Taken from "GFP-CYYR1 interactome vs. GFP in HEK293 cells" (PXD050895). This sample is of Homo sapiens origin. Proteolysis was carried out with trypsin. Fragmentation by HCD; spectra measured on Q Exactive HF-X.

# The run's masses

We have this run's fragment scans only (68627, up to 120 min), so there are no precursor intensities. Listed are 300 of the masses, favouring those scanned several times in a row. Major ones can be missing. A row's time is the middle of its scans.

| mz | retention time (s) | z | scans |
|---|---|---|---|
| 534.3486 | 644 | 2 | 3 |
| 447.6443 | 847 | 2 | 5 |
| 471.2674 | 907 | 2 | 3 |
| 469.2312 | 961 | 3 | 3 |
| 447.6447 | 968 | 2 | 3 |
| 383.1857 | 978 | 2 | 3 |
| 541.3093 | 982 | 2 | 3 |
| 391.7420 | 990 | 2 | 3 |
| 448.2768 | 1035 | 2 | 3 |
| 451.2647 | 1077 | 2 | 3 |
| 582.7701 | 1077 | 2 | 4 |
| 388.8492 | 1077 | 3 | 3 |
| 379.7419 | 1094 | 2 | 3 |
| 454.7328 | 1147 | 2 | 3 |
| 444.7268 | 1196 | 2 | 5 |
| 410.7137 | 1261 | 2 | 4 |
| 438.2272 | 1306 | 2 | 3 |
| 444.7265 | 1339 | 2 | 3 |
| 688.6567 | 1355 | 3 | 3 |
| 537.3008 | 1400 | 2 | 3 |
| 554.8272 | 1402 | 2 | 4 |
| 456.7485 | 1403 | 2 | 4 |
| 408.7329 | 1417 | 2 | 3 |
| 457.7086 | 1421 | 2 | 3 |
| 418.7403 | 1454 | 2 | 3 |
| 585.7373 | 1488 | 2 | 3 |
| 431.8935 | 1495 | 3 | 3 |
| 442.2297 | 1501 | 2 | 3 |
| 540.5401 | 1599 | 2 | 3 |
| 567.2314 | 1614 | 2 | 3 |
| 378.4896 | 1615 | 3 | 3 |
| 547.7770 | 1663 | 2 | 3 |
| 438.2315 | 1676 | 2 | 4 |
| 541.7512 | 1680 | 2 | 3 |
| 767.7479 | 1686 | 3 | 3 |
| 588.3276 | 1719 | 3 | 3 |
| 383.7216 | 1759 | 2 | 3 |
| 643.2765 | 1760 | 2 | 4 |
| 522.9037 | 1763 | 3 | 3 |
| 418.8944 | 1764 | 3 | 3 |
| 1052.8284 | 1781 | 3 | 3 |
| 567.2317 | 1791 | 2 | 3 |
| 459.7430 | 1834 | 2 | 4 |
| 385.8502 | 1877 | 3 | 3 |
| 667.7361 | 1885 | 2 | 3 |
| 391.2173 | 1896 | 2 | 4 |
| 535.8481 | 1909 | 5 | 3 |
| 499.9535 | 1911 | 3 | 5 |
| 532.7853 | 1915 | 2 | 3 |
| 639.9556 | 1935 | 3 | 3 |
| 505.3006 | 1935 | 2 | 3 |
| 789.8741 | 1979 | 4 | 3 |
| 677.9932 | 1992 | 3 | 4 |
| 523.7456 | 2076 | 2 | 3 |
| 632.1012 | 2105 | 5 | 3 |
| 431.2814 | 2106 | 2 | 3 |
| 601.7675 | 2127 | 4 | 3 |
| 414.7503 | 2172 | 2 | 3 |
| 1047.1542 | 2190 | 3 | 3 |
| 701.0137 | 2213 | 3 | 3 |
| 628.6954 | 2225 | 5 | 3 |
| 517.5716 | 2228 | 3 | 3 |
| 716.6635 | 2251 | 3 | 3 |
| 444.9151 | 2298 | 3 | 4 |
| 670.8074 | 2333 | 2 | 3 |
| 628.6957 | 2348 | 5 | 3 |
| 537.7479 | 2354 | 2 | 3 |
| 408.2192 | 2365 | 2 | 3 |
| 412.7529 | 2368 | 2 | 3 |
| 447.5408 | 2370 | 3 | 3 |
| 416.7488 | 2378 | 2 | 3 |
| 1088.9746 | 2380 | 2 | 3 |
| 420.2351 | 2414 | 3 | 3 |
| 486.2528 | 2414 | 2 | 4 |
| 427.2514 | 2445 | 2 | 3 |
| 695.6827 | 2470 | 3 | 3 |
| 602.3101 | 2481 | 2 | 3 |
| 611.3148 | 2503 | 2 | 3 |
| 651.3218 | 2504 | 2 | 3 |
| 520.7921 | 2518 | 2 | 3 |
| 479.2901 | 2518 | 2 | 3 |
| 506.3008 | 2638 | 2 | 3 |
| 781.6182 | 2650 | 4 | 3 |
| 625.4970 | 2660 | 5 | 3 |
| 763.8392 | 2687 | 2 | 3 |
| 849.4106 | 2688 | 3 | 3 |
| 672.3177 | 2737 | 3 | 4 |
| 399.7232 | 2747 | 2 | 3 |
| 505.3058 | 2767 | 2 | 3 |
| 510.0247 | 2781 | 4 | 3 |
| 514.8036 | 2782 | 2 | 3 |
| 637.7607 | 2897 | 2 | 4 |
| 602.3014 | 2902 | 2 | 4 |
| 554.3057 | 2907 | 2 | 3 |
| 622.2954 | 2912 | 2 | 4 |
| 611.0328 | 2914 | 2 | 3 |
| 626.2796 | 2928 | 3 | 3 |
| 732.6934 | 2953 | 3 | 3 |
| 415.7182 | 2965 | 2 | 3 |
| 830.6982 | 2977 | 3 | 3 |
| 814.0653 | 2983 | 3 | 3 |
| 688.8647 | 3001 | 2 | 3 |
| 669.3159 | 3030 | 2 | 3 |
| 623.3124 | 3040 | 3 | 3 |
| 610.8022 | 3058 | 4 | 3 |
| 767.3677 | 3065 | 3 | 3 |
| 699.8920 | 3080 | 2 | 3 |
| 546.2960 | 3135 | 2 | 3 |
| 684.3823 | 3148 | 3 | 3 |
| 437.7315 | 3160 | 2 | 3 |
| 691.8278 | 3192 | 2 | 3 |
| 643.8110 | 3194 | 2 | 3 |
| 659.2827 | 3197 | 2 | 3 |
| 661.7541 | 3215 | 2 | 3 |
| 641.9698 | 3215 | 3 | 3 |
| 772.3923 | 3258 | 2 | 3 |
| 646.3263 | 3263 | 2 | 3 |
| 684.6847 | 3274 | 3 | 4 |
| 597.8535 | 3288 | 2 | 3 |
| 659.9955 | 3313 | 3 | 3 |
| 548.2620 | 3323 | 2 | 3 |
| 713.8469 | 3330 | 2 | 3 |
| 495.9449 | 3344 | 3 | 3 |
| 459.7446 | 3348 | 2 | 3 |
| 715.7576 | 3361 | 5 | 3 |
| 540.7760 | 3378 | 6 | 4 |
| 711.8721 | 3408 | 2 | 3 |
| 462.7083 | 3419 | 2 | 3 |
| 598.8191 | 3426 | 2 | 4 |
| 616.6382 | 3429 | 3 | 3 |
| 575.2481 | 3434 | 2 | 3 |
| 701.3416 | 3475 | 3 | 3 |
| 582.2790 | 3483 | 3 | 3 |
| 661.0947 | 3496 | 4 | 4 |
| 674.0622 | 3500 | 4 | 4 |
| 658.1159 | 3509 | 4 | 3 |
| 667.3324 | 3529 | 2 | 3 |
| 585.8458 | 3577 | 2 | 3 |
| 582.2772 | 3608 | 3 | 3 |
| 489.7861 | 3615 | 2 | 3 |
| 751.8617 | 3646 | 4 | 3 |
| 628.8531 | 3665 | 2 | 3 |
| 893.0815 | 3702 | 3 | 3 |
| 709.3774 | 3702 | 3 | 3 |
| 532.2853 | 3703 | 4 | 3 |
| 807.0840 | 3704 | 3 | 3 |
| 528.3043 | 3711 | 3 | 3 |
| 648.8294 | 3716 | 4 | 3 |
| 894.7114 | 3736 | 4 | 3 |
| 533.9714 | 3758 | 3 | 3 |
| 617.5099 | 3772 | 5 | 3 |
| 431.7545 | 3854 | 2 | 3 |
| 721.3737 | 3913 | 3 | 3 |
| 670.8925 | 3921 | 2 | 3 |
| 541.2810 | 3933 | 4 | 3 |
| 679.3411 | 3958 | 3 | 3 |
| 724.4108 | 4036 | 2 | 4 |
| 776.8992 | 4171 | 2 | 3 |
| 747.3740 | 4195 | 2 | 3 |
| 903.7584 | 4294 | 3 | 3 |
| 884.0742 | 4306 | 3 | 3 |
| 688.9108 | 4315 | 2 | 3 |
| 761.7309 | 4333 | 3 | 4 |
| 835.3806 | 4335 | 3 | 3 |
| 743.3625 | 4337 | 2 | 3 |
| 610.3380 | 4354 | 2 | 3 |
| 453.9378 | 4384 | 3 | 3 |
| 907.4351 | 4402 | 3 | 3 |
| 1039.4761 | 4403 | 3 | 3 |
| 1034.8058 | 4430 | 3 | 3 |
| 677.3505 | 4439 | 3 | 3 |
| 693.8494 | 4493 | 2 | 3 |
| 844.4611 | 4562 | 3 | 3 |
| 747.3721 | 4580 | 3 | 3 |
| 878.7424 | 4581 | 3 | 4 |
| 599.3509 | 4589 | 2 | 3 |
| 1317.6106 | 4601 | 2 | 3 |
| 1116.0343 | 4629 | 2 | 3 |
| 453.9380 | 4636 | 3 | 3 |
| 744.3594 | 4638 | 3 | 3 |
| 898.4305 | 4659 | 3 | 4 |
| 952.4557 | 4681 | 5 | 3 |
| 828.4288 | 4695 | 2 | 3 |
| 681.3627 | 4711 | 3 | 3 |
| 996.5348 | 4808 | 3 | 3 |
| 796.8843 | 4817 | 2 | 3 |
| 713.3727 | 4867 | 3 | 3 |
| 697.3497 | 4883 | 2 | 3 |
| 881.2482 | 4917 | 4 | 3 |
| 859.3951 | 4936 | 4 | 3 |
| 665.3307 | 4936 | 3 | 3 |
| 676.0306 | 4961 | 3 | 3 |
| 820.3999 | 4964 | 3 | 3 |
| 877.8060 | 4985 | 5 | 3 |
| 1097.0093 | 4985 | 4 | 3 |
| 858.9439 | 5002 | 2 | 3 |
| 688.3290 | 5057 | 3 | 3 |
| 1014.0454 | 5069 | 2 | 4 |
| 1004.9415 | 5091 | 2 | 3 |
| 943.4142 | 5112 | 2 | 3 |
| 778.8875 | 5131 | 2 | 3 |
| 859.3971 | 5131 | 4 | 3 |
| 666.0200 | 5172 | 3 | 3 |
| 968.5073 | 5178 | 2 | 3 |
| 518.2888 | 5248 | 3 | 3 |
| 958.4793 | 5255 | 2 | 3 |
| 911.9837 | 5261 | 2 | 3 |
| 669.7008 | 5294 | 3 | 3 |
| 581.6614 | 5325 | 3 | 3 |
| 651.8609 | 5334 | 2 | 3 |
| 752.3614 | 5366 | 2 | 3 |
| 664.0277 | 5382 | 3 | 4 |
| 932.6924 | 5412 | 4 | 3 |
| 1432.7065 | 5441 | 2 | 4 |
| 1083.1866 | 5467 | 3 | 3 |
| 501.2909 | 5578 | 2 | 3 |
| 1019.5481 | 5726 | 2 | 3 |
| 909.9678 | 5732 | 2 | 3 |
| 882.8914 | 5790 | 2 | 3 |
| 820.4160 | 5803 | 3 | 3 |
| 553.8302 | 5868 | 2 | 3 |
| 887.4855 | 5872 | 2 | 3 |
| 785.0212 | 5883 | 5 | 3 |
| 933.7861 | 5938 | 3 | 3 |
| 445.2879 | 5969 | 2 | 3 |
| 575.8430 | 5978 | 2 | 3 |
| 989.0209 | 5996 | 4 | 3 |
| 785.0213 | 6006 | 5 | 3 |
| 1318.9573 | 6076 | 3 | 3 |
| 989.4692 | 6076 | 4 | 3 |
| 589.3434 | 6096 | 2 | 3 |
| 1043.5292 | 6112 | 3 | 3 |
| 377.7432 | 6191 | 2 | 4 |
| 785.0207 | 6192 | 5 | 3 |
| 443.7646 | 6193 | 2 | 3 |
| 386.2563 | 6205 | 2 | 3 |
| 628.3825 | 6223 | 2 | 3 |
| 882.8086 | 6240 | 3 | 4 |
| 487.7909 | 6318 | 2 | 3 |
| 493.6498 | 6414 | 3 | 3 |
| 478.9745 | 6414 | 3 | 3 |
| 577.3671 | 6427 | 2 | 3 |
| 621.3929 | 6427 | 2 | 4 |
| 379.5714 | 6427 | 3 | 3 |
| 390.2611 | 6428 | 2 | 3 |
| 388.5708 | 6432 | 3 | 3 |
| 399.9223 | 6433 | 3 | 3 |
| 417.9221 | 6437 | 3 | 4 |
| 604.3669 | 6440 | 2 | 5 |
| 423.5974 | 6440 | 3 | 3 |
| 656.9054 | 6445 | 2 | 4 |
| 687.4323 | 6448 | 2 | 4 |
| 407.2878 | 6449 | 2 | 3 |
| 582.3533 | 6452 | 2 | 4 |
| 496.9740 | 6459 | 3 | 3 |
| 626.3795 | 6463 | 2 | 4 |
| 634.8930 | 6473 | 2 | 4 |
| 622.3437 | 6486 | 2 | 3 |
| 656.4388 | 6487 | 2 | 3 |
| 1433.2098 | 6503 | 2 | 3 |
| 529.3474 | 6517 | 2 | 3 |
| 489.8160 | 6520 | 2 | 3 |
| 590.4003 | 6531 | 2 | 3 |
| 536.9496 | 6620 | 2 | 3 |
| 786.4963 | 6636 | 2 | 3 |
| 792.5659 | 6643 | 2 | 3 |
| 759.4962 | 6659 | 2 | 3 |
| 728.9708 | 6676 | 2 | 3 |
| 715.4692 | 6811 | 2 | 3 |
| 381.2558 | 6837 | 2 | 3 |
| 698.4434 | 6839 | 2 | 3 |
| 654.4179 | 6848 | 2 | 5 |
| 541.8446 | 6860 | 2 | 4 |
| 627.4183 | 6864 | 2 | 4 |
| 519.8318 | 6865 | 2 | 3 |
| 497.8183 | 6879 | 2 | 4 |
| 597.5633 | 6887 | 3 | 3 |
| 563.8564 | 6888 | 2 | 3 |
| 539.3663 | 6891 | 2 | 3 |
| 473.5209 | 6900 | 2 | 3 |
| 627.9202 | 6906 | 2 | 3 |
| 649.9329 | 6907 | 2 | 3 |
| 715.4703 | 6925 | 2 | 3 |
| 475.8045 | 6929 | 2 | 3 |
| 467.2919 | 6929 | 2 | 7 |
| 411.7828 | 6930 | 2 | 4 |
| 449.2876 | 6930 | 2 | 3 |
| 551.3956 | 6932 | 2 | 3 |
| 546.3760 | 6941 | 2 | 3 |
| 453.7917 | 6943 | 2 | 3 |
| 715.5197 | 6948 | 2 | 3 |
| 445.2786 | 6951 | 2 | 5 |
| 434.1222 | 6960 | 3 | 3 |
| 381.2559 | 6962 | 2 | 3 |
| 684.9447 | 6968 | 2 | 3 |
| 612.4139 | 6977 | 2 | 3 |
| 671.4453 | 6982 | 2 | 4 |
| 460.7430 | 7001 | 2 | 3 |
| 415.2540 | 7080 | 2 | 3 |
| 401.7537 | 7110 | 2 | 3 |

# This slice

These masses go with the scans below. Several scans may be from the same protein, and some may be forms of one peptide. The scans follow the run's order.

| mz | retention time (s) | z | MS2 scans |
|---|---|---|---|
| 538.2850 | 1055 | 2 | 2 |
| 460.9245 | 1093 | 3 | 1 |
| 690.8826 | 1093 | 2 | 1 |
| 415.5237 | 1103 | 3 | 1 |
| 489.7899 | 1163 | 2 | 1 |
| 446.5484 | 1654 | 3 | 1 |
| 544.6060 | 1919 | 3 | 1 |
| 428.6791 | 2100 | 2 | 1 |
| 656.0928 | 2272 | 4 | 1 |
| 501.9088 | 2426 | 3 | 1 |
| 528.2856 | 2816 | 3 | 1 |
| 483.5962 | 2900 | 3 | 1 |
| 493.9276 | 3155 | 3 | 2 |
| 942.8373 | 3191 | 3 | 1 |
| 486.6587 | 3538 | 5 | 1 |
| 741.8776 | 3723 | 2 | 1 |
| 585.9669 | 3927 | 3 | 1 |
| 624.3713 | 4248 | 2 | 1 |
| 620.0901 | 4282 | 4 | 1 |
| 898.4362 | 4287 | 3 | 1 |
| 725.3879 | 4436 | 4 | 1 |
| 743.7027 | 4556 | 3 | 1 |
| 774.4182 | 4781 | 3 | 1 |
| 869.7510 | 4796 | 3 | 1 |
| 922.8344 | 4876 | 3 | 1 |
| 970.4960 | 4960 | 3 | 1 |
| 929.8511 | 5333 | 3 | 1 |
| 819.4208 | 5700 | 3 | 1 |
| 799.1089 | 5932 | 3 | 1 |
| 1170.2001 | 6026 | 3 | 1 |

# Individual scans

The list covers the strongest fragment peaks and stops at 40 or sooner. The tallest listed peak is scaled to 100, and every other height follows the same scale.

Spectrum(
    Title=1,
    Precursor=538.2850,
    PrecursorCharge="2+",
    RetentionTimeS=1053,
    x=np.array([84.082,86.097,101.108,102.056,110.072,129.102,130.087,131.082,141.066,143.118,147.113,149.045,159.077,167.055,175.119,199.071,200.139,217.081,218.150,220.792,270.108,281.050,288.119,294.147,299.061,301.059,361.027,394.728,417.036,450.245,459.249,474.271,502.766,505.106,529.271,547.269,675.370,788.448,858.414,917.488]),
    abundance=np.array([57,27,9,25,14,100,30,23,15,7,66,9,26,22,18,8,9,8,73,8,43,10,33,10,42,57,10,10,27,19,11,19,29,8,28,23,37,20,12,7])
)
Peak identities:
- 147.113: y1+
- 218.150: y2+
- 547.269: y5+
- 675.370: y6+
- 788.448: y7+
- 394.728: y7++
- 917.488: y8+
- 459.249: y8++
- 502.766: y9++
- 159.077: b2+
- 288.119: b3+
- 858.414: b8+
- 129.102: y1-H2O+
- 130.087: y1-NH3+
- 200.139: y2-H2O+
- 450.245: y8-H2O++
- 141.066: b2-H2O+
- 270.108: b3-H2O+
- 131.082: a2+
- 529.271: precursor-H2O++
- 199.071: SE-H2O internal
- 217.081: SE internal
- 84.082: immonium K-NH3
- 86.097: immonium L/I
- 101.108: immonium K
- 102.056: immonium E
Rank 1: ASEIKEAEAK
Assignment confidence: 99%
Protein: NF-X1-type zinc finger protein NFXL1 (NFXL1, Q6ZNB6)

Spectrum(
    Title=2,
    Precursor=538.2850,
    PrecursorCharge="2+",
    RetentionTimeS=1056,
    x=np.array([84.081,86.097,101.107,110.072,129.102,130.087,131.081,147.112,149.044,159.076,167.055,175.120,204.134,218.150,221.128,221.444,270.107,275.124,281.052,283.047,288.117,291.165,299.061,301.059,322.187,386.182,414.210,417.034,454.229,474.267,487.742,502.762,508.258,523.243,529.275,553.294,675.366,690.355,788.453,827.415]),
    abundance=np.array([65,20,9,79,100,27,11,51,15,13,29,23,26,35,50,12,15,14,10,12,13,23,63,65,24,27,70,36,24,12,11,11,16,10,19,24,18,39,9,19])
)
The same precursor as scan 1 and at about the same time. Recurring here: that scan's b2+, b3+, y1+, y2+, y6+, y7+ and y9++.
Peak identities:
- 147.112: y1+
- 218.150: y2+
- 675.366: y6+
- 788.453: y7+
- 502.762: y9++
- 159.076: b2+
- 288.117: b3+
- 129.102: y1-H2O+
- 130.087: y1-NH3+
- 270.107: b3-H2O+
- 131.081: a2+
- 529.275: precursor-H2O++
- 84.081: immonium K-NH3
- 86.097: immonium L/I
- 101.107: immonium K
Rank 1: ASEIKEAEAK
Assignment confidence: 99%
Protein: NF-X1-type zinc finger protein NFXL1 (NFXL1, Q6ZNB6)

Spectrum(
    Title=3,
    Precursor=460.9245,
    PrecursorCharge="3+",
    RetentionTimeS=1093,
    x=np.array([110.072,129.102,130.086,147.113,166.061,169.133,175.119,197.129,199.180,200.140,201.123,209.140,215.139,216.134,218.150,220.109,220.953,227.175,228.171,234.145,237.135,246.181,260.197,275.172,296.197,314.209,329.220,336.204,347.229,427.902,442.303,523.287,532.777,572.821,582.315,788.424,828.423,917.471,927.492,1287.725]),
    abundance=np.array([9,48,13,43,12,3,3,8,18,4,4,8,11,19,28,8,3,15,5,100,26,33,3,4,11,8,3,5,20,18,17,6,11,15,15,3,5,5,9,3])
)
Peak identities:
- 147.113: y1+
- 218.150: y2+
- 788.424: y7+
- 917.471: y8+
- 523.287: y9++
- 572.821: y10++
- 427.902: y11+++
- 237.135: b2+
- 336.204: b3+
- 582.315: b10++
- 129.102: y1-H2O+
- 130.086: y1-NH3+
- 200.140: y2-H2O+
- 201.123: y2-NH3+
- 209.140: a2+
- 110.072: immonium H
Rank 1: VHVKEGERLDAK
Assignment confidence: 99%
Protein: Cytoplasmic FMR1-interacting protein 1 (CYFIP1, Q7L576)

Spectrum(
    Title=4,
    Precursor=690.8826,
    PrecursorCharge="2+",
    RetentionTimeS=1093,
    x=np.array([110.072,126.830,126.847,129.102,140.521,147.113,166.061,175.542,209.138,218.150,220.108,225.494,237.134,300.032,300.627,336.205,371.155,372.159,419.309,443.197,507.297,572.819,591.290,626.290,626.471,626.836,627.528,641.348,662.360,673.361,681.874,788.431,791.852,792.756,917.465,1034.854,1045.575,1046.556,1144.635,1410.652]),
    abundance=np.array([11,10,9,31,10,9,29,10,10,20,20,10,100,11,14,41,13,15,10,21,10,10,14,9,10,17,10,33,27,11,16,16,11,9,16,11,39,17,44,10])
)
The same neutral mass as scan 3, in a different charge state and at about the same time. Recurring here: scan 3's b2+, b3+, y1+, y2+, y7+, y8+ and y10++.
Peak identities:
- 147.113: y1+
- 218.150: y2+
- 788.431: y7+
- 917.465: y8+
- 1045.575: y9+
- 1144.635: y10+
- 572.819: y10++
- 641.348: y11++
- 237.134: b2+
- 336.205: b3+
- 129.102: y1-H2O+
- 209.138: a2+
- 681.874: precursor-H2O++
- 110.072: immonium H
Rank 1: VHVKEGERLDAK
Assignment confidence: 99%
Protein: Cytoplasmic FMR1-interacting protein 1 (CYFIP1, Q7L576)

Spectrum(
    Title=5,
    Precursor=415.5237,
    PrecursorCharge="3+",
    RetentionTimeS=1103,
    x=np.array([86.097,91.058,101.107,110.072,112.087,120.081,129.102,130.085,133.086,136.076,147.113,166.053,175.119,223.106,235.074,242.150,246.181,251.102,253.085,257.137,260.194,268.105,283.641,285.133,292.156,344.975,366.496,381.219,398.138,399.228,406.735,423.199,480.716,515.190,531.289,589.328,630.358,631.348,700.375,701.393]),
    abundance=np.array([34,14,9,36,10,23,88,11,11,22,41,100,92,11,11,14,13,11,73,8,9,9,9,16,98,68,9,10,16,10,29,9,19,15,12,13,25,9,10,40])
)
Peak identities:
- 175.119: y1+
- 292.156: y4++
- 423.199: y6++
- 480.716: y7++
- 285.133: b2+
- 283.641: y4-NH3++
- 257.137: a2+
- 515.190: HDFD internal
- 110.072: immonium H
- 112.087: immonium R-NH3
- 120.081: immonium F
Rank 1: FHDFDHRDR
Assignment confidence: 99%
Protein: Scaffold attachment factor B1 (SAFB, Q15424) (or a close relative)

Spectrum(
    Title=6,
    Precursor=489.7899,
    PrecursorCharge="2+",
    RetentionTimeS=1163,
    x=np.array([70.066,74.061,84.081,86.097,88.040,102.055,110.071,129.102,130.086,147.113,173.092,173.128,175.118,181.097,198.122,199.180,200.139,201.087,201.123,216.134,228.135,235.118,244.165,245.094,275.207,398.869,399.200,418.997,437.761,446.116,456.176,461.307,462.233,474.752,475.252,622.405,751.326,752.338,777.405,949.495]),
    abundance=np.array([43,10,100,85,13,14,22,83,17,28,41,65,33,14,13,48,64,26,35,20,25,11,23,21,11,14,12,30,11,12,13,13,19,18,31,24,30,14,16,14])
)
Peak identities:
- 147.113: y1+
- 275.207: y2+
- 622.405: y5+
- 228.135: b2+
- 129.102: y1-H2O+
- 130.086: y1-NH3+
- 200.139: a2+
- 70.066: immonium P
- 84.081: immonium K-NH3
- 86.097: immonium L/I
- 102.055: immonium E
- 110.071: immonium H
Rank 1: NIEPHLKK
Assignment confidence: 98%
Protein: Origin recognition complex subunit 5 (ORC5, O43913)

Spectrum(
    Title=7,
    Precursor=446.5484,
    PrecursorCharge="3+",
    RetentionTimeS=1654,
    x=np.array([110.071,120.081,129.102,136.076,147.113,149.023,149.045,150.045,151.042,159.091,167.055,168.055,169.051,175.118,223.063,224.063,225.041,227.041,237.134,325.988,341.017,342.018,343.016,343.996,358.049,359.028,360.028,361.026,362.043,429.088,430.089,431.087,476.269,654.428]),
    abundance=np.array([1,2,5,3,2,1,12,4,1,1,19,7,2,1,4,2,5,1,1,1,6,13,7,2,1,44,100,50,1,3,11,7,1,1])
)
Peak identities:
- 147.113: y1+
- 129.102: y1-H2O+
Rank 1: RDLMACAQTGSGK
Assignment confidence: 60%
Protein: ATP-dependent RNA helicase DDX3X (DDX3X, O00571) (or a close relative), if the peptide is right

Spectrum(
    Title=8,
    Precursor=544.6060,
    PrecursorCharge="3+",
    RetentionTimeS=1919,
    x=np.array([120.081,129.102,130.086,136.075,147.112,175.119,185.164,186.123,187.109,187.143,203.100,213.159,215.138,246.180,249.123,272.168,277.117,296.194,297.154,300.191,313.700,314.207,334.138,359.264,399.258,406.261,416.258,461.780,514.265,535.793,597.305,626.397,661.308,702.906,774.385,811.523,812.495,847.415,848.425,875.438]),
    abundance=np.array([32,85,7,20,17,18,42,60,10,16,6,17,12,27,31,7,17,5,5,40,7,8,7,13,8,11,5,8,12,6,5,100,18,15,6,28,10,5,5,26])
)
Peak identities:
- 147.112: y1+
- 514.265: b4+
- 129.102: y1-H2O+
- 130.086: y1-NH3+
- 120.081: b2-H2O++
- 249.123: b4-NH3++
- 661.308: b10-NH3++
- 136.075: immonium Y
Rank 1: KQQEYEEQFKFK
Assignment confidence: 60%
Protein: PSME3-interacting protein (PSME3IP1, Q9GZU8), if the peptide is right

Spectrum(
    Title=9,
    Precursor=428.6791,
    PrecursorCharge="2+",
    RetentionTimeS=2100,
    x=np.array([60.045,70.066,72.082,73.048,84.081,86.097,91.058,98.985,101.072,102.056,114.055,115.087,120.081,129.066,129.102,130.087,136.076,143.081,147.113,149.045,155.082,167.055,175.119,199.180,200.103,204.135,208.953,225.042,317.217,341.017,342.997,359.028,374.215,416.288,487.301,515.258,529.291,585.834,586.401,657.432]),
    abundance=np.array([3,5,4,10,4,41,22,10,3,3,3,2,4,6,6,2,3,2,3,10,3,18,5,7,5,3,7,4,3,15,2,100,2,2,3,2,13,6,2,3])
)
Peak identities:
- 147.113: y1+
- 129.102: y1-H2O+
- 130.087: y1-NH3+
- 102.056: a1+
- 60.045: immonium S
- 84.081: immonium K-NH3
- 120.081: immonium F
Rank 1: [Acetyl]-SSNECFK
Assignment confidence: 60%
Protein: CCHC-type zinc finger nucleic acid binding protein (CNBP, P62633), if the peptide is right
Probably co-isolated: AGAAAVVLGK, 2+, precursor 428.77. Ions: b2+ 129.066, b3+ 200.103, y2+ 204.135, y3+ 317.217, y4+ 416.288, y7+ 657.432

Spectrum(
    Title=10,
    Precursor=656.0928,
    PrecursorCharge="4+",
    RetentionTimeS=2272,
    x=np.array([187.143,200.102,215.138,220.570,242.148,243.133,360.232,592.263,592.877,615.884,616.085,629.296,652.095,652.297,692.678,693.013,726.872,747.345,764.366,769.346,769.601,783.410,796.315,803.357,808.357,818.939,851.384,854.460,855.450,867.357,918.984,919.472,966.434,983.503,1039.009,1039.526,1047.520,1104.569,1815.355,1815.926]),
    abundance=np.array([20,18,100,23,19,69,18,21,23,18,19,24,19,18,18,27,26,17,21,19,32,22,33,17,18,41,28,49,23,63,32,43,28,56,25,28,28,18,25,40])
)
Peak identities:
- 726.872: y11++
- 783.410: y12++
- 818.939: y13++
- 854.460: y14++
- 918.984: y15++
- 983.503: y16++
- 1047.520: y17++
- 243.133: b2+
- 1039.009: y17-NH3++
- 215.138: a2+
Rank 1: LEATLQEEAAIQQEHREKELQK
Assignment confidence: 90%
Protein: Mitochondrial proton/calcium exchanger protein (LETM1, O95202)

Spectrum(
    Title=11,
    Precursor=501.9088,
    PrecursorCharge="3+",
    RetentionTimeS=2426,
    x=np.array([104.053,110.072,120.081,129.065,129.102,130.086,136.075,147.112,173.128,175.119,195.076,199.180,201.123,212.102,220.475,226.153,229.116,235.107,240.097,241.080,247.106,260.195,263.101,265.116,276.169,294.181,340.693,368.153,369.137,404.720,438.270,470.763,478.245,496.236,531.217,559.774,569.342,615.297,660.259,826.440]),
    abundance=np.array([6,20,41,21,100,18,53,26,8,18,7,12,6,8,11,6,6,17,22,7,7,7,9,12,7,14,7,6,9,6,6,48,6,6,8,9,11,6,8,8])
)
Peak identities:
- 147.112: y1+
- 294.181: y2+
- 569.342: y4+
- 826.440: y6+
- 478.245: y7++
- 559.774: y8++
- 129.102: y1-H2O+
- 130.086: y1-NH3+
- 276.169: y2-H2O+
- 340.693: y5-NH3++
- 404.720: y6-H2O++
- 615.297: y9-H2O++
- 240.097: b2-NH3+
- 368.153: b3-H2O+
- 369.137: b3-NH3+
- 531.217: b4-H2O+
- 660.259: b5-H2O+
- 496.236: precursor-NH3+++
- 120.081: immonium F
- 136.075: immonium Y
Rank 1: QQEYEEQFKFK
Assignment confidence: 99%
Protein: PSME3-interacting protein (PSME3IP1, Q9GZU8)

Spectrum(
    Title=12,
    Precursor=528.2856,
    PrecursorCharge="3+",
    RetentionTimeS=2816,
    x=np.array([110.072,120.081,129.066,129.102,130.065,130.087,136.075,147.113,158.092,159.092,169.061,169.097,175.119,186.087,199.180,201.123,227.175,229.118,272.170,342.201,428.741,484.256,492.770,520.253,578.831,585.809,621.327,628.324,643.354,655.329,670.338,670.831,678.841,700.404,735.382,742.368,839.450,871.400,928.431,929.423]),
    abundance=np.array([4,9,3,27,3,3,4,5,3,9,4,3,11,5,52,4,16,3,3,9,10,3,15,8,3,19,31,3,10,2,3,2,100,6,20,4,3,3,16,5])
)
Peak identities:
- 175.119: y1+
- 643.354: y7+
- 428.741: y9++
- 492.770: y10++
- 585.809: y11++
- 621.327: y12++
- 678.841: y13++
- 735.382: y14++
- 227.175: b2+
- 342.201: b3+
- 158.092: y1-NH3+
- 839.450: y9-NH3+
- 484.256: y10-NH3++
- 199.180: a2+
- 129.066: GA internal
- 186.087: QG internal
- 201.123: LD-CO internal
- 229.118: LD internal
- 159.092: immonium W
Rank 1: LLDAWQGRPGASVGR
Assignment confidence: 99%
Protein: Myeloid differentiation primary response protein MyD88 (MYD88, Q99836)

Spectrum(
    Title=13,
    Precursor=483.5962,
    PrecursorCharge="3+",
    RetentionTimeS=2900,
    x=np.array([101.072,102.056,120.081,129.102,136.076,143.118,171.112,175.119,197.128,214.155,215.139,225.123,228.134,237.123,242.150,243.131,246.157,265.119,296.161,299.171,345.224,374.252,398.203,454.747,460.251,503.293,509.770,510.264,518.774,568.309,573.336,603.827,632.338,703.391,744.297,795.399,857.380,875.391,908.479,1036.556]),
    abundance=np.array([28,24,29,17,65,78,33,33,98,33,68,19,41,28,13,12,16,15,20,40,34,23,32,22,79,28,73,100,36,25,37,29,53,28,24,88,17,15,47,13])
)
Peak identities:
- 374.252: y3+
- 503.293: y4+
- 632.338: y5+
- 795.399: y6+
- 398.203: y6++
- 908.479: y7+
- 454.747: y7++
- 1036.556: y8+
- 518.774: y8++
- 568.309: y9++
- 603.827: y10++
- 243.131: b2+
- 129.102: y1-H2O+
- 509.770: y8-H2O++
- 510.264: y8-NH3++
- 225.123: b2-H2O+
- 296.161: b3-H2O+
- 102.056: a1+
- 215.139: a2+
- 143.118: AV-CO internal
- 171.112: AV internal
- 214.155: QI-CO internal
- 228.134: VQ internal
- 242.150: QI internal
- 299.171: AVQ internal
- 101.072: immonium Q
- 136.076: immonium Y
Rank 1: ELAVQIYEEARK
Assignment confidence: 99%
Protein: ATP-dependent RNA helicase DDX3X (DDX3X, O00571) (or a close relative)

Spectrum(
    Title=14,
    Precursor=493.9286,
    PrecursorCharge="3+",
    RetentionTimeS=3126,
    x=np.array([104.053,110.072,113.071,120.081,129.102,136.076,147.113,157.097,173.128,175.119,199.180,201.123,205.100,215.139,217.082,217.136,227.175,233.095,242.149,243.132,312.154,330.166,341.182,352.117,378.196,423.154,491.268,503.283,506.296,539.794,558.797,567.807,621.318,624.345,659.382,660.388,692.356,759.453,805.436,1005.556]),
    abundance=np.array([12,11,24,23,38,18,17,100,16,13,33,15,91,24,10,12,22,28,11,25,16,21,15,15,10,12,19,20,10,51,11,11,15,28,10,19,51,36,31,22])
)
Peak identities:
- 147.113: y1+
- 378.196: y4+
- 506.296: y5+
- 621.318: y6+
- 692.356: y7+
- 805.436: y8+
- 1005.556: y10+
- 503.283: y10++
- 567.807: y11++
- 624.345: y12++
- 233.095: b2+
- 129.102: y1-H2O+
- 558.797: y11-H2O++
- 205.100: a2+
- 312.154: LES-H2O internal
- 330.166: LES internal
- 104.053: immonium M
Rank 1: TMLESLIADKSGSK
Assignment confidence: 99%
Protein: Cytoplasmic FMR1-interacting protein 1 (CYFIP1, Q7L576) (or a close relative)

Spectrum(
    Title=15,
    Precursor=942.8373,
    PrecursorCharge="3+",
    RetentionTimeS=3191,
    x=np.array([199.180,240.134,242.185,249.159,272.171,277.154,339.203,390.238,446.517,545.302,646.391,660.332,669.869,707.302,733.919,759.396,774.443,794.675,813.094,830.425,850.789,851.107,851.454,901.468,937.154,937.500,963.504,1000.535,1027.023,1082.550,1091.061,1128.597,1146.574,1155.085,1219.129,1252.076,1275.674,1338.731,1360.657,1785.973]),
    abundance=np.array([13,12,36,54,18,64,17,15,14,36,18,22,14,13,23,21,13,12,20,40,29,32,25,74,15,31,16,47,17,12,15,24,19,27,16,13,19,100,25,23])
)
Peak identities:
- 272.171: y2+
- 545.302: y5+
- 660.332: y6+
- 759.396: y7+
- 830.425: y8+
- 901.468: y9+
- 1000.535: y10+
- 1128.597: y11+
- 1338.731: y13+
- 669.869: y13++
- 733.919: y14++
- 1027.023: y19++
- 1091.061: y20++
- 1155.085: y21++
- 1219.129: y22++
- 813.094: y22+++
- 1275.674: y23++
- 850.789: y23+++
- 277.154: b2+
- 390.238: b3+
- 646.391: b5+
- 774.443: b6+
- 1360.657: b11+
- 963.504: b16++
- 1082.550: y20-NH3++
- 1146.574: y21-NH3++
- 249.159: a2+
- 937.154: precursor-NH3+++
- 242.185: LK internal
- 339.203: PLQ internal
Rank 1: YILKQQQEEAEKPLQVAAVDSSVPR
Assignment confidence: 99%
Protein: Myeloid differentiation primary response protein MyD88 (MYD88, Q99836)

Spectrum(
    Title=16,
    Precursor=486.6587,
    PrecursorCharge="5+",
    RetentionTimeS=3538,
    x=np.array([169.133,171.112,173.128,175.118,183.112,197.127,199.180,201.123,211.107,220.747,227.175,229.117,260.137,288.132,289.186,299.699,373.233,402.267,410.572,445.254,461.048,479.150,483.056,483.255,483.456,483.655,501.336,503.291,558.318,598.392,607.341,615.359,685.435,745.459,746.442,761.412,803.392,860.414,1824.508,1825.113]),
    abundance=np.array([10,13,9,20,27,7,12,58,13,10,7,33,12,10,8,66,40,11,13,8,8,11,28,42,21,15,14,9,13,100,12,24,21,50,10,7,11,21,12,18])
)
Peak identities: -
Rank 1: unknown

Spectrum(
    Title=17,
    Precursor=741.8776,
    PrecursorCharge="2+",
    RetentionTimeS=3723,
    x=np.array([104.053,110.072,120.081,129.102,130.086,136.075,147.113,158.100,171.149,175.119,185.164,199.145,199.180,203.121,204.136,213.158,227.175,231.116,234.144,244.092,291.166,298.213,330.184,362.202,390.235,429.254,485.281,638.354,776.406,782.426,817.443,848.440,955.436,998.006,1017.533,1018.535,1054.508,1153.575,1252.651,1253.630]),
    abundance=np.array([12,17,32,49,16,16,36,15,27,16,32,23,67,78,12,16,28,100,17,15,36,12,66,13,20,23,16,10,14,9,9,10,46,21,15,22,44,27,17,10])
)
Peak identities:
- 147.113: y1+
- 234.144: y2+
- 362.202: y3+
- 638.354: y5+
- 955.436: y8+
- 1054.508: y9+
- 1153.575: y10+
- 1252.651: y11+
- 231.116: b2+
- 330.184: b3+
- 429.254: b4+
- 129.102: y1-H2O+
- 130.086: y1-NH3+
- 203.121: a2+
- 171.149: VV-CO internal
- 199.145: VV internal
- 298.213: VVV internal
- 104.053: immonium M
- 136.075: immonium Y
Rank 1: MVVVVSDDYLQSK
Assignment confidence: 99%
Protein: Myeloid differentiation primary response protein MyD88 (MYD88, Q99836)

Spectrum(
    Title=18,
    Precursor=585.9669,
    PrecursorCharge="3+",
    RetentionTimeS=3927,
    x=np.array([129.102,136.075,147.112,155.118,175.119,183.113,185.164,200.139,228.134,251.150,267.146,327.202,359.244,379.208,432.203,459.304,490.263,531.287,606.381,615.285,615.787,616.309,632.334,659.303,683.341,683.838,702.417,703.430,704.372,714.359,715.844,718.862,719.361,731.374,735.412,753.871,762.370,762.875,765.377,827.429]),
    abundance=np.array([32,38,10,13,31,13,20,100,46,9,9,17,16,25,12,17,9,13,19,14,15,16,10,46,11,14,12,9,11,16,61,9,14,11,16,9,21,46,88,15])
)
Peak identities:
- 147.112: y1+
- 459.304: y4+
- 606.381: y5+
- 735.412: y6+
- 731.374: y12++
- 432.203: b3+
- 129.102: y1-H2O+
- 267.146: a2+
Rank 1: FFHLAFEEEFGRVK
Assignment confidence: 90%
Protein: Eukaryotic translation initiation factor 3 subunit I (EIF3I, Q13347)

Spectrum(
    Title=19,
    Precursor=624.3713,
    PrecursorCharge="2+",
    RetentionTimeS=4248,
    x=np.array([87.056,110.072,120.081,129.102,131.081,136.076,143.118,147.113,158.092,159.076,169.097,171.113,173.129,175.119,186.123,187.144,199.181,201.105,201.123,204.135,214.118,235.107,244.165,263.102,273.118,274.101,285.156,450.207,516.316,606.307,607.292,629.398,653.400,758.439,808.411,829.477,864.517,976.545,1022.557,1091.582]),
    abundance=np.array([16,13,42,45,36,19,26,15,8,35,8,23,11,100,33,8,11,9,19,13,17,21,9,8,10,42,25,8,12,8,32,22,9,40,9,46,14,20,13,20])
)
Peak identities:
- 204.135: y2+
- 864.517: y8+
- 171.113: b2+
- 285.156: b3+
- 186.123: y2-H2O+
- 143.118: a2+
- 87.056: immonium N
- 136.076: immonium Y
Rank 1: VANVSLLALYKG
Assignment confidence: 70%
Protein: Small ribosomal subunit protein uS12 (RPS23, P62266), if the peptide is right

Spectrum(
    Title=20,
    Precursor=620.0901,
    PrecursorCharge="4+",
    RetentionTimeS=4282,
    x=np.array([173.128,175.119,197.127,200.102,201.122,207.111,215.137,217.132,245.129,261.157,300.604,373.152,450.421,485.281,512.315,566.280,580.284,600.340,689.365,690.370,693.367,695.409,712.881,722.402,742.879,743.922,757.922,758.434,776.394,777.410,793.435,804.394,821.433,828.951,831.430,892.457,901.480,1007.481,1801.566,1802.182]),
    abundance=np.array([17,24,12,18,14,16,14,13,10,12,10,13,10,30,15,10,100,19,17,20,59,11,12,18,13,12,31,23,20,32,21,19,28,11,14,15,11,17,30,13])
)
Peak identities:
- 175.119: y1+
- 580.284: y5+
- 693.367: y6+
- 821.433: y7+
- 892.457: y8+
- 512.315: b4+
- 901.480: b7+
- 600.340: b10++
- 722.402: b12++
- 757.922: b13++
- 793.435: b14++
- 828.951: b15++
- 690.370: b19+++
- 804.394: y7-NH3+
- 200.102: AQ internal
- 217.132: PF-CO internal
- 245.129: PF internal
Rank 1: RLLEFNQGKLPFAAAQIGNSFR
Assignment confidence: 99%
Protein: Glycine--tRNA ligase (GARS1, P41250)

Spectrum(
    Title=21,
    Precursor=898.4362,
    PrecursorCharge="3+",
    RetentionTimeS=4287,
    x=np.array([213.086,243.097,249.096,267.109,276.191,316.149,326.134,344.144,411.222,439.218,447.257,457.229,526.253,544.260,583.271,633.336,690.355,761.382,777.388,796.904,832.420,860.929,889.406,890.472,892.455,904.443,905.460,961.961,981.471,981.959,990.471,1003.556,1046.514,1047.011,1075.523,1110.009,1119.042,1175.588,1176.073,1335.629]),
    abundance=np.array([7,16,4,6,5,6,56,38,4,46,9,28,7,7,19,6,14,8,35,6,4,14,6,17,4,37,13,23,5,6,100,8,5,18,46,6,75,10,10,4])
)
Peak identities:
- 761.382: y16++
- 796.904: y17++
- 832.420: y18++
- 860.929: y19++
- 904.443: y20++
- 961.961: y21++
- 990.471: y22++
- 1047.011: y23++
- 1075.523: y24++
- 1119.042: y25++
- 1175.588: y26++
- 243.097: b2+
- 344.144: b3+
- 457.229: b4+
- 544.260: b5+
- 981.471: y22-H2O++
- 981.959: y22-NH3++
- 326.134: b3-H2O+
- 439.218: b4-H2O+
- 583.271: b6-H2O+
- 316.149: a3+
Rank 1: [Acetyl]-AETLSGLGDSGAAGAAALSSASSETGTRR
Assignment confidence: 90%
Protein: Scaffold attachment factor B1 (SAFB, Q15424)

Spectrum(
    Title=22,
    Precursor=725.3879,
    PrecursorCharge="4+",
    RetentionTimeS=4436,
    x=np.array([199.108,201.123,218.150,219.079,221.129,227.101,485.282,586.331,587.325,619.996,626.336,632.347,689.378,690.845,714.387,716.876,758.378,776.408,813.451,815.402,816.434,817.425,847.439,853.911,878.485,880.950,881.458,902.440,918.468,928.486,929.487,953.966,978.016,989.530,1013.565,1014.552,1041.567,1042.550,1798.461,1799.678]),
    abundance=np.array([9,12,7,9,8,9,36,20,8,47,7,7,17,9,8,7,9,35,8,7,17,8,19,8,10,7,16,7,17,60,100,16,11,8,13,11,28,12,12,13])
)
Peak identities:
- 218.150: y2+
- 816.434: y13++
- 880.950: y14++
- 929.487: y15++
- 619.996: y15+++
- 1014.552: y17++
- 714.387: y18+++
- 758.378: b7+
- 928.486: b9+
- 1041.567: b10+
- 201.123: y2-NH3+
- 626.336: b6-H2O+
- 199.108: PE-CO internal
- 227.101: PE internal
Rank 1: ASSRLENLGIPEEELLRQQQELFAK
Assignment confidence: 90%
Protein: Protein Dr1 (DR1, Q01658)

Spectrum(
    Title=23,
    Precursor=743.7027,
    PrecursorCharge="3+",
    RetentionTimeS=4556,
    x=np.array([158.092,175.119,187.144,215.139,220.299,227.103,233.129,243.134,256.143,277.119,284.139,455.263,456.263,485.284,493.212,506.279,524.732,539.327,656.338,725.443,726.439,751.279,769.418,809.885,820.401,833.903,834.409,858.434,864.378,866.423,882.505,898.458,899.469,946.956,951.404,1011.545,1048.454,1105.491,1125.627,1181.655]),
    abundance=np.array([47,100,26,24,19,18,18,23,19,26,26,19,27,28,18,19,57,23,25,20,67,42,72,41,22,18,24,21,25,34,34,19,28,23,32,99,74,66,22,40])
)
Peak identities:
- 493.212: y4+
- 751.279: y6+
- 864.378: y7+
- 951.404: y8+
- 1048.454: y9+
- 524.732: y9++
- 1105.491: y10+
- 656.338: b6+
- 769.418: b7+
- 882.505: b8+
- 1011.545: b9+
- 506.279: b9++
- 1181.655: b11+
- 215.139: LE-CO internal
- 243.134: LE internal
Rank 1: LGRDDVLLELGPSIEEDCQK
Assignment confidence: 90%
Protein: Myeloid differentiation primary response protein MyD88 (MYD88, Q99836)

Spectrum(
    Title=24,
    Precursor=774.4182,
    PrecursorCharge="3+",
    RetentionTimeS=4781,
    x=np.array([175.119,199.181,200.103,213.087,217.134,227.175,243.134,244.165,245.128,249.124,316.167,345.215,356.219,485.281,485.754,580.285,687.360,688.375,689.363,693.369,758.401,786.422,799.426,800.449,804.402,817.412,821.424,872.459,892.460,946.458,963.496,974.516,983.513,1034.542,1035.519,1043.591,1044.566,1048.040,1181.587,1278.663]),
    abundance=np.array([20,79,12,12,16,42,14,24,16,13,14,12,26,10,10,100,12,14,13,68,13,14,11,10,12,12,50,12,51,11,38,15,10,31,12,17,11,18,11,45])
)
Against scan 20, the neutral mass is about 156.10 Da lighter. The peaks in common include scan 20's y1+, y5+, y6+, y7+ and y8+. Moved by the same mass: scan 20's b4+ to 356.219 (b3+ here).
Peak identities:
- 175.119: y1+
- 580.285: y5+
- 693.369: y6+
- 821.424: y7+
- 892.460: y8+
- 963.496: y9+
- 1034.542: y10+
- 1278.663: y12+
- 983.513: y18++
- 1048.040: y19++
- 227.175: b2+
- 356.219: b3+
- 1043.591: b9+
- 804.402: y7-NH3+
- 687.360: y13-H2O++
- 974.516: y18-H2O++
- 485.281: b4-H2O+
- 199.181: a2+
- 200.103: AQ internal
- 217.134: PF-CO internal
- 243.134: LE internal
- 245.128: PF internal
- 316.167: PFA internal
Rank 1: LLEFNQGKLPFAAAQIGNSFR
Assignment confidence: 99%
Protein: Glycine--tRNA ligase (GARS1, P41250)

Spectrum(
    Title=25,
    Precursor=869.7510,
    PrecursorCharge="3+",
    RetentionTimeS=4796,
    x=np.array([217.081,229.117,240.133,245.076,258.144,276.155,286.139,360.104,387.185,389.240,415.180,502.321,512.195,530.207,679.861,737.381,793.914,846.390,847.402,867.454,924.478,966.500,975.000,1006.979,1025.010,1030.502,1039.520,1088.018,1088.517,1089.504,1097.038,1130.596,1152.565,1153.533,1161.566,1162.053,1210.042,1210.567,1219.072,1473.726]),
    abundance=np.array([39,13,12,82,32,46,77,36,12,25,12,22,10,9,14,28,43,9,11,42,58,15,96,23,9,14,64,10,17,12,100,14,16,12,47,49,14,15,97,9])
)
Peak identities:
- 276.155: y2+
- 389.240: y3+
- 502.321: y4+
- 1130.596: y9+
- 679.861: y11++
- 1473.726: y12+
- 737.381: y12++
- 793.914: y13++
- 867.454: y14++
- 924.478: y15++
- 975.000: y16++
- 1039.520: y17++
- 1097.038: y18++
- 1161.566: y19++
- 1219.072: y20++
- 286.139: b3+
- 415.180: b4+
- 530.207: b5+
- 966.500: y16-NH3++
- 1030.502: y17-H2O++
- 1088.018: y18-H2O++
- 1088.517: y18-NH3++
- 1152.565: y19-H2O++
- 1210.567: y20-NH3++
- 512.195: b5-H2O+
- 258.144: a3+
- 387.185: a4+
- 217.081: DE-CO internal
- 229.117: LD internal
- 245.076: DE internal
- 360.104: DED internal
Rank 1: GLDEDETNFLDEVSRQQELIEK
Assignment confidence: 99%
Protein: PSME3-interacting protein (PSME3IP1, Q9GZU8)

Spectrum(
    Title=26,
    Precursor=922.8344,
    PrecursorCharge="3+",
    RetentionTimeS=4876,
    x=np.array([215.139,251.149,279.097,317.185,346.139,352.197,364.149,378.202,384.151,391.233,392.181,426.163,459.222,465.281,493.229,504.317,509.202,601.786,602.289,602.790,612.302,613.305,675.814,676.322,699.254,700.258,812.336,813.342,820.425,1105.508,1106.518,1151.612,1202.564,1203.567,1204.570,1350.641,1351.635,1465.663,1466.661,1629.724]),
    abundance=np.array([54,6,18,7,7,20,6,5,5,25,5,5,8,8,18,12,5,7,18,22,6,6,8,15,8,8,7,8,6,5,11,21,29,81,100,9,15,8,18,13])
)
Peak identities:
- 1151.612: y22++
- 215.139: b2+
- 352.197: b3+
- 465.281: b4+
Rank 1: TLHLPVSTTLSDVLDRVSDTPSITAK
Assignment confidence: 60%
Protein: Dual E2 ubiquitin-conjugating enzyme/E3 ubiquitin-protein ligase BIRC6 (BIRC6, Q9NR09), if the peptide is right
Probably co-isolated: TLYDFPGNDAEDLPFK, 2+, precursor 921.43. Ions: b3+ 378.202, y3+ 391.233, b4+ 493.229, y4+ 504.317, y11+ 1202.564

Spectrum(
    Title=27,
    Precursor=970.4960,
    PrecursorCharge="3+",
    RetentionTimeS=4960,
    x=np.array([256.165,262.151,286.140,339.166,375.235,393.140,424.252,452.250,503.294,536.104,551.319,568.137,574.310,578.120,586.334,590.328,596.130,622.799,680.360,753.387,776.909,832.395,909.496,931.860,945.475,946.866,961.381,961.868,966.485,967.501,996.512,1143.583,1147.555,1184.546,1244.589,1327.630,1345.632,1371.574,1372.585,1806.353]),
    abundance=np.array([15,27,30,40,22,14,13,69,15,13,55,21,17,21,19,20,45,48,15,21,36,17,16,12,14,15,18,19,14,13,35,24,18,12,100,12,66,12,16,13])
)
Peak identities:
- 574.310: y4+
- 832.395: y6+
- 945.475: y7+
- 1244.589: y10+
- 622.799: y10++
- 286.140: b3+
- 776.909: b14++
Rank 1: GLDISNVKHVINFDLPSDIEEYVHR
Assignment confidence: 90%
Protein: ATP-dependent RNA helicase DDX3X (DDX3X, O00571)

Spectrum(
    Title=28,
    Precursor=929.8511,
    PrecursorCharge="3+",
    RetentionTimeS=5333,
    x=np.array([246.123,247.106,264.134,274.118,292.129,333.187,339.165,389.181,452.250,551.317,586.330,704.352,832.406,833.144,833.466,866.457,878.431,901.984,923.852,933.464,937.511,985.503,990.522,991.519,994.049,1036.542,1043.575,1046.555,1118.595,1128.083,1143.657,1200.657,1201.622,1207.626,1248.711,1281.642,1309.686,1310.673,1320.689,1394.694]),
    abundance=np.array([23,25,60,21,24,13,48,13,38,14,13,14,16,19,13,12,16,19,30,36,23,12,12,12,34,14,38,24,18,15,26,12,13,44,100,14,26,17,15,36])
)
Peak identities:
- 1036.542: y8+
- 901.984: y15++
- 937.511: y16++
- 994.049: y17++
- 1043.575: y18++
- 1143.657: y20++
- 1248.711: y22++
- 292.129: b2+
- 389.181: b3+
- 1118.595: y9-NH3+
- 274.118: b2-H2O+
- 264.134: a2+
- 923.852: precursor-H2O+++
Rank 1: QYPISLVLAPTRELAVQIYEEARK
Assignment confidence: 90%
Protein: ATP-dependent RNA helicase DDX3X (DDX3X, O00571) (or a close relative)

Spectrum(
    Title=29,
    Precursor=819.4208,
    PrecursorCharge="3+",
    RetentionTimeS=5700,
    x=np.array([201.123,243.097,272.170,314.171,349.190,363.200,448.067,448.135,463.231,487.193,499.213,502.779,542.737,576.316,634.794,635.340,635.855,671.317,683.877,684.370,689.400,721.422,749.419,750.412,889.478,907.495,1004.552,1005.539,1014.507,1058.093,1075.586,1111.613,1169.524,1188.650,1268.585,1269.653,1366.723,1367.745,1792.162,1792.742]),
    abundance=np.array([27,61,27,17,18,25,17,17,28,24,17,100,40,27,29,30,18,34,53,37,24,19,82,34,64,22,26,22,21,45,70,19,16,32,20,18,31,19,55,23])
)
Peak identities:
- 349.190: y3+
- 463.231: y4+
- 576.316: y5+
- 689.400: y6+
- 889.478: y8+
- 1075.586: y10+
- 1188.650: y11+
- 671.317: b7+
- 1169.524: b12+
- 1268.585: b13+
- 635.855: y12-NH3++
- 314.171: AEL internal
- 487.193: PANGM[Oxidation] internal
- 499.213: PTGEN internal
Rank 1: LAPANGM[Oxidation]PTGENVISVAELINAMK
Assignment confidence: 90%
Protein: Mitochondrial proton/calcium exchanger protein (LETM1, O95202)

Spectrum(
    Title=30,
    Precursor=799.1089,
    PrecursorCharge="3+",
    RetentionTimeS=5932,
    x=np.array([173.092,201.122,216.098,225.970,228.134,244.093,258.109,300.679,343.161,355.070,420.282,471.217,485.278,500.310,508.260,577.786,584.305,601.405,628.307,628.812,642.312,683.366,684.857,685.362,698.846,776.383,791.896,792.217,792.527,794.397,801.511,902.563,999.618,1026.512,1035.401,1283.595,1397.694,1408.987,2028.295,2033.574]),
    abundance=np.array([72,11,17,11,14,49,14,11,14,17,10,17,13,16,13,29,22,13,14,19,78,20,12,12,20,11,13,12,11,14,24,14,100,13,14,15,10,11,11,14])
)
Peak identities:
- 601.405: y5+
- 801.511: y7+
- 902.563: y8+
- 999.618: y9+
- 500.310: y9++
- 776.383: b6+
- 1026.512: b8+
- 577.786: b9++
- 1283.595: b10+
- 642.312: b10++
- 698.846: b11++
- 201.122: SL internal
- 258.109: QE internal
Rank 1: [Gln->pyro-Glu]-QWLDLHLHQEIPTSLLILSR
Assignment confidence: 90%
Protein: Mitochondrial proton/calcium exchanger protein (LETM1, O95202)

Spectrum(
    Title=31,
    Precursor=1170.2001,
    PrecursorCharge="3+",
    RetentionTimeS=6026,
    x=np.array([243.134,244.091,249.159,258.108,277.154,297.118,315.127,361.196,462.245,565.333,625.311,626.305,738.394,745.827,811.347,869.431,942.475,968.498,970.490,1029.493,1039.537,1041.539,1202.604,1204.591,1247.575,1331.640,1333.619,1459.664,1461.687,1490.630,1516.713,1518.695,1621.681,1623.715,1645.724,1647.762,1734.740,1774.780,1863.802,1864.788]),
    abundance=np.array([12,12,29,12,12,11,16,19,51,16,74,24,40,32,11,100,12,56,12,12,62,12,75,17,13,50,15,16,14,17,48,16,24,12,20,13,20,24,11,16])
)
Peak identities:
- 361.196: y2+
- 462.245: y3+
- 625.311: y4+
- 738.394: y5+
- 869.431: y6+
- 968.498: y7+
- 1039.537: y8+
- 1202.604: y9+
- 1331.640: y10+
- 1516.713: y12+
- 1774.780: y14+
- 277.154: b2+
- 942.475: b8+
- 1029.493: b9+
- 1247.575: b11+
- 1490.630: b13+
- 745.827: b13++
- 1621.681: b14+
- 811.347: b14++
- 1863.802: b16+
- 249.159: a2+
- 243.134: IE internal
- 244.091: NE internal
- 258.108: EQ internal
- 297.118: EGQ-H2O internal
- 315.127: EGQ internal
Rank 1: YIEQATVHSSMNEMLEEGQEYAVMLYTWR
Assignment confidence: 99%
Protein: Cytoplasmic FMR1-interacting protein 1 (CYFIP1, Q7L576)

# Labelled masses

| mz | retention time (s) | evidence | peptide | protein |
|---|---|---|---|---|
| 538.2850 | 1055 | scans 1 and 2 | ASEIKEAEAK | NFXL1 |
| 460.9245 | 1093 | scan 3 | VHVKEGERLDAK | CYFIP1 |
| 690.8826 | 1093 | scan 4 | VHVKEGERLDAK | CYFIP1 |
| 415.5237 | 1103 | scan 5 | FHDFDHRDR | SAFB (or a close relative) |
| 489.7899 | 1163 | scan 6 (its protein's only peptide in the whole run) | NIEPHLKK | ORC5 (rests on one peptide) |
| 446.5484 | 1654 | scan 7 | RDLMACAQTGSGK (uncertain) | DDX3X (or a close relative), if the peptide is right |
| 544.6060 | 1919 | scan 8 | KQQEYEEQFKFK (uncertain) | PSME3IP1, if the peptide is right |
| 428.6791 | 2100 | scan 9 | [Acetyl]-SSNECFK (uncertain) | CNBP, if the peptide is right |
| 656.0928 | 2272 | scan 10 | LEATLQEEAAIQQEHREKELQK | LETM1 |
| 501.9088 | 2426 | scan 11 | QQEYEEQFKFK | PSME3IP1 |
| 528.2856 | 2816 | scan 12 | LLDAWQGRPGASVGR | MYD88 |
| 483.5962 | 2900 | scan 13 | ELAVQIYEEARK | DDX3X (or a close relative) |
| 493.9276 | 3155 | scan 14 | TMLESLIADKSGSK | CYFIP1 (or a close relative) |
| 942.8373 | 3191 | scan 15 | YILKQQQEEAEKPLQVAAVDSSVPR | MYD88 |
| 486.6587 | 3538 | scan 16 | not assigned | - |
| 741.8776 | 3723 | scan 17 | MVVVVSDDYLQSK | MYD88 |
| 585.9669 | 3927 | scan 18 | FFHLAFEEEFGRVK | EIF3I |
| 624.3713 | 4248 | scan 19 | VANVSLLALYKG (uncertain) | RPS23, if the peptide is right |
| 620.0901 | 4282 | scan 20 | RLLEFNQGKLPFAAAQIGNSFR | GARS1 |
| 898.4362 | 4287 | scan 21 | [Acetyl]-AETLSGLGDSGAAGAAALSSASSETGTRR | SAFB |
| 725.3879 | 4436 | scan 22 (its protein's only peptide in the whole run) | ASSRLENLGIPEEELLRQQQELFAK | DR1 (rests on one peptide) |
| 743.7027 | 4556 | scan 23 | LGRDDVLLELGPSIEEDCQK | MYD88 |
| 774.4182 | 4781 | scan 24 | LLEFNQGKLPFAAAQIGNSFR | GARS1 |
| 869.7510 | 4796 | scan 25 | GLDEDETNFLDEVSRQQELIEK | PSME3IP1 |
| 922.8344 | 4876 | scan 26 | TLHLPVSTTLSDVLDRVSDTPSITAK (uncertain) | BIRC6, if the peptide is right |
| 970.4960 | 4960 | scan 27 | GLDISNVKHVINFDLPSDIEEYVHR | DDX3X |
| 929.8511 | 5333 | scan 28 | QYPISLVLAPTRELAVQIYEEARK | DDX3X (or a close relative) |
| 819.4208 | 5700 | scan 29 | LAPANGM[Oxidation]PTGENVISVAELINAMK | LETM1 |
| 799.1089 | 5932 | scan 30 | [Gln->pyro-Glu]-QWLDLHLHQEIPTSLLILSR | LETM1 |
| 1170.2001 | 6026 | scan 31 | YIEQATVHSSMNEMLEEGQEYAVMLYTWR | CYFIP1 |

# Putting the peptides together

- Scans 3, 4, 14 and 31: 3 peptides of Cytoplasmic FMR1-interacting protein 1 (CYFIP1, Q7L576). These scans cover residues 59-87, 564-577 and 1035-1046 of its 1253 residues. 1 of the peptides could also come from a close relative.
- Scans 5 and 21: 2 peptides of Scaffold attachment factor B1 (SAFB, Q15424). These scans cover residues 2-30 and 746-754 of its 915 residues. 1 of the peptides could also come from a close relative.
- Scans 10, 29 and 30: 3 peptides of Mitochondrial proton/calcium exchanger protein (LETM1, O95202). These scans cover residues 400-419, 466-487 and 635-658 of its 739 residues.
- Scans 11 and 25: 2 peptides of PSME3-interacting protein (PSME3IP1, Q9GZU8). These scans cover residues 66-76 and 81-102 of its 254 residues. Scan 8 may belong here too.
- Scans 12, 15, 17 and 23: 4 peptides of Myeloid differentiation primary response protein MyD88 (MYD88, Q99836). These scans cover residues 74-88, 96-140 and 219-231 of its 296 residues.
- Scans 13, 27 and 28: 3 peptides of ATP-dependent RNA helicase DDX3X (DDX3X, O00571). These scans cover residues 265-288 and 504-528 of its 662 residues. 2 of the peptides could also come from a close relative. Scan 7 may belong here too.
- Scans 20 and 24: 2 peptides of Glycine--tRNA ligase (GARS1, P41250). These scans cover residues 310-331 of its 739 residues.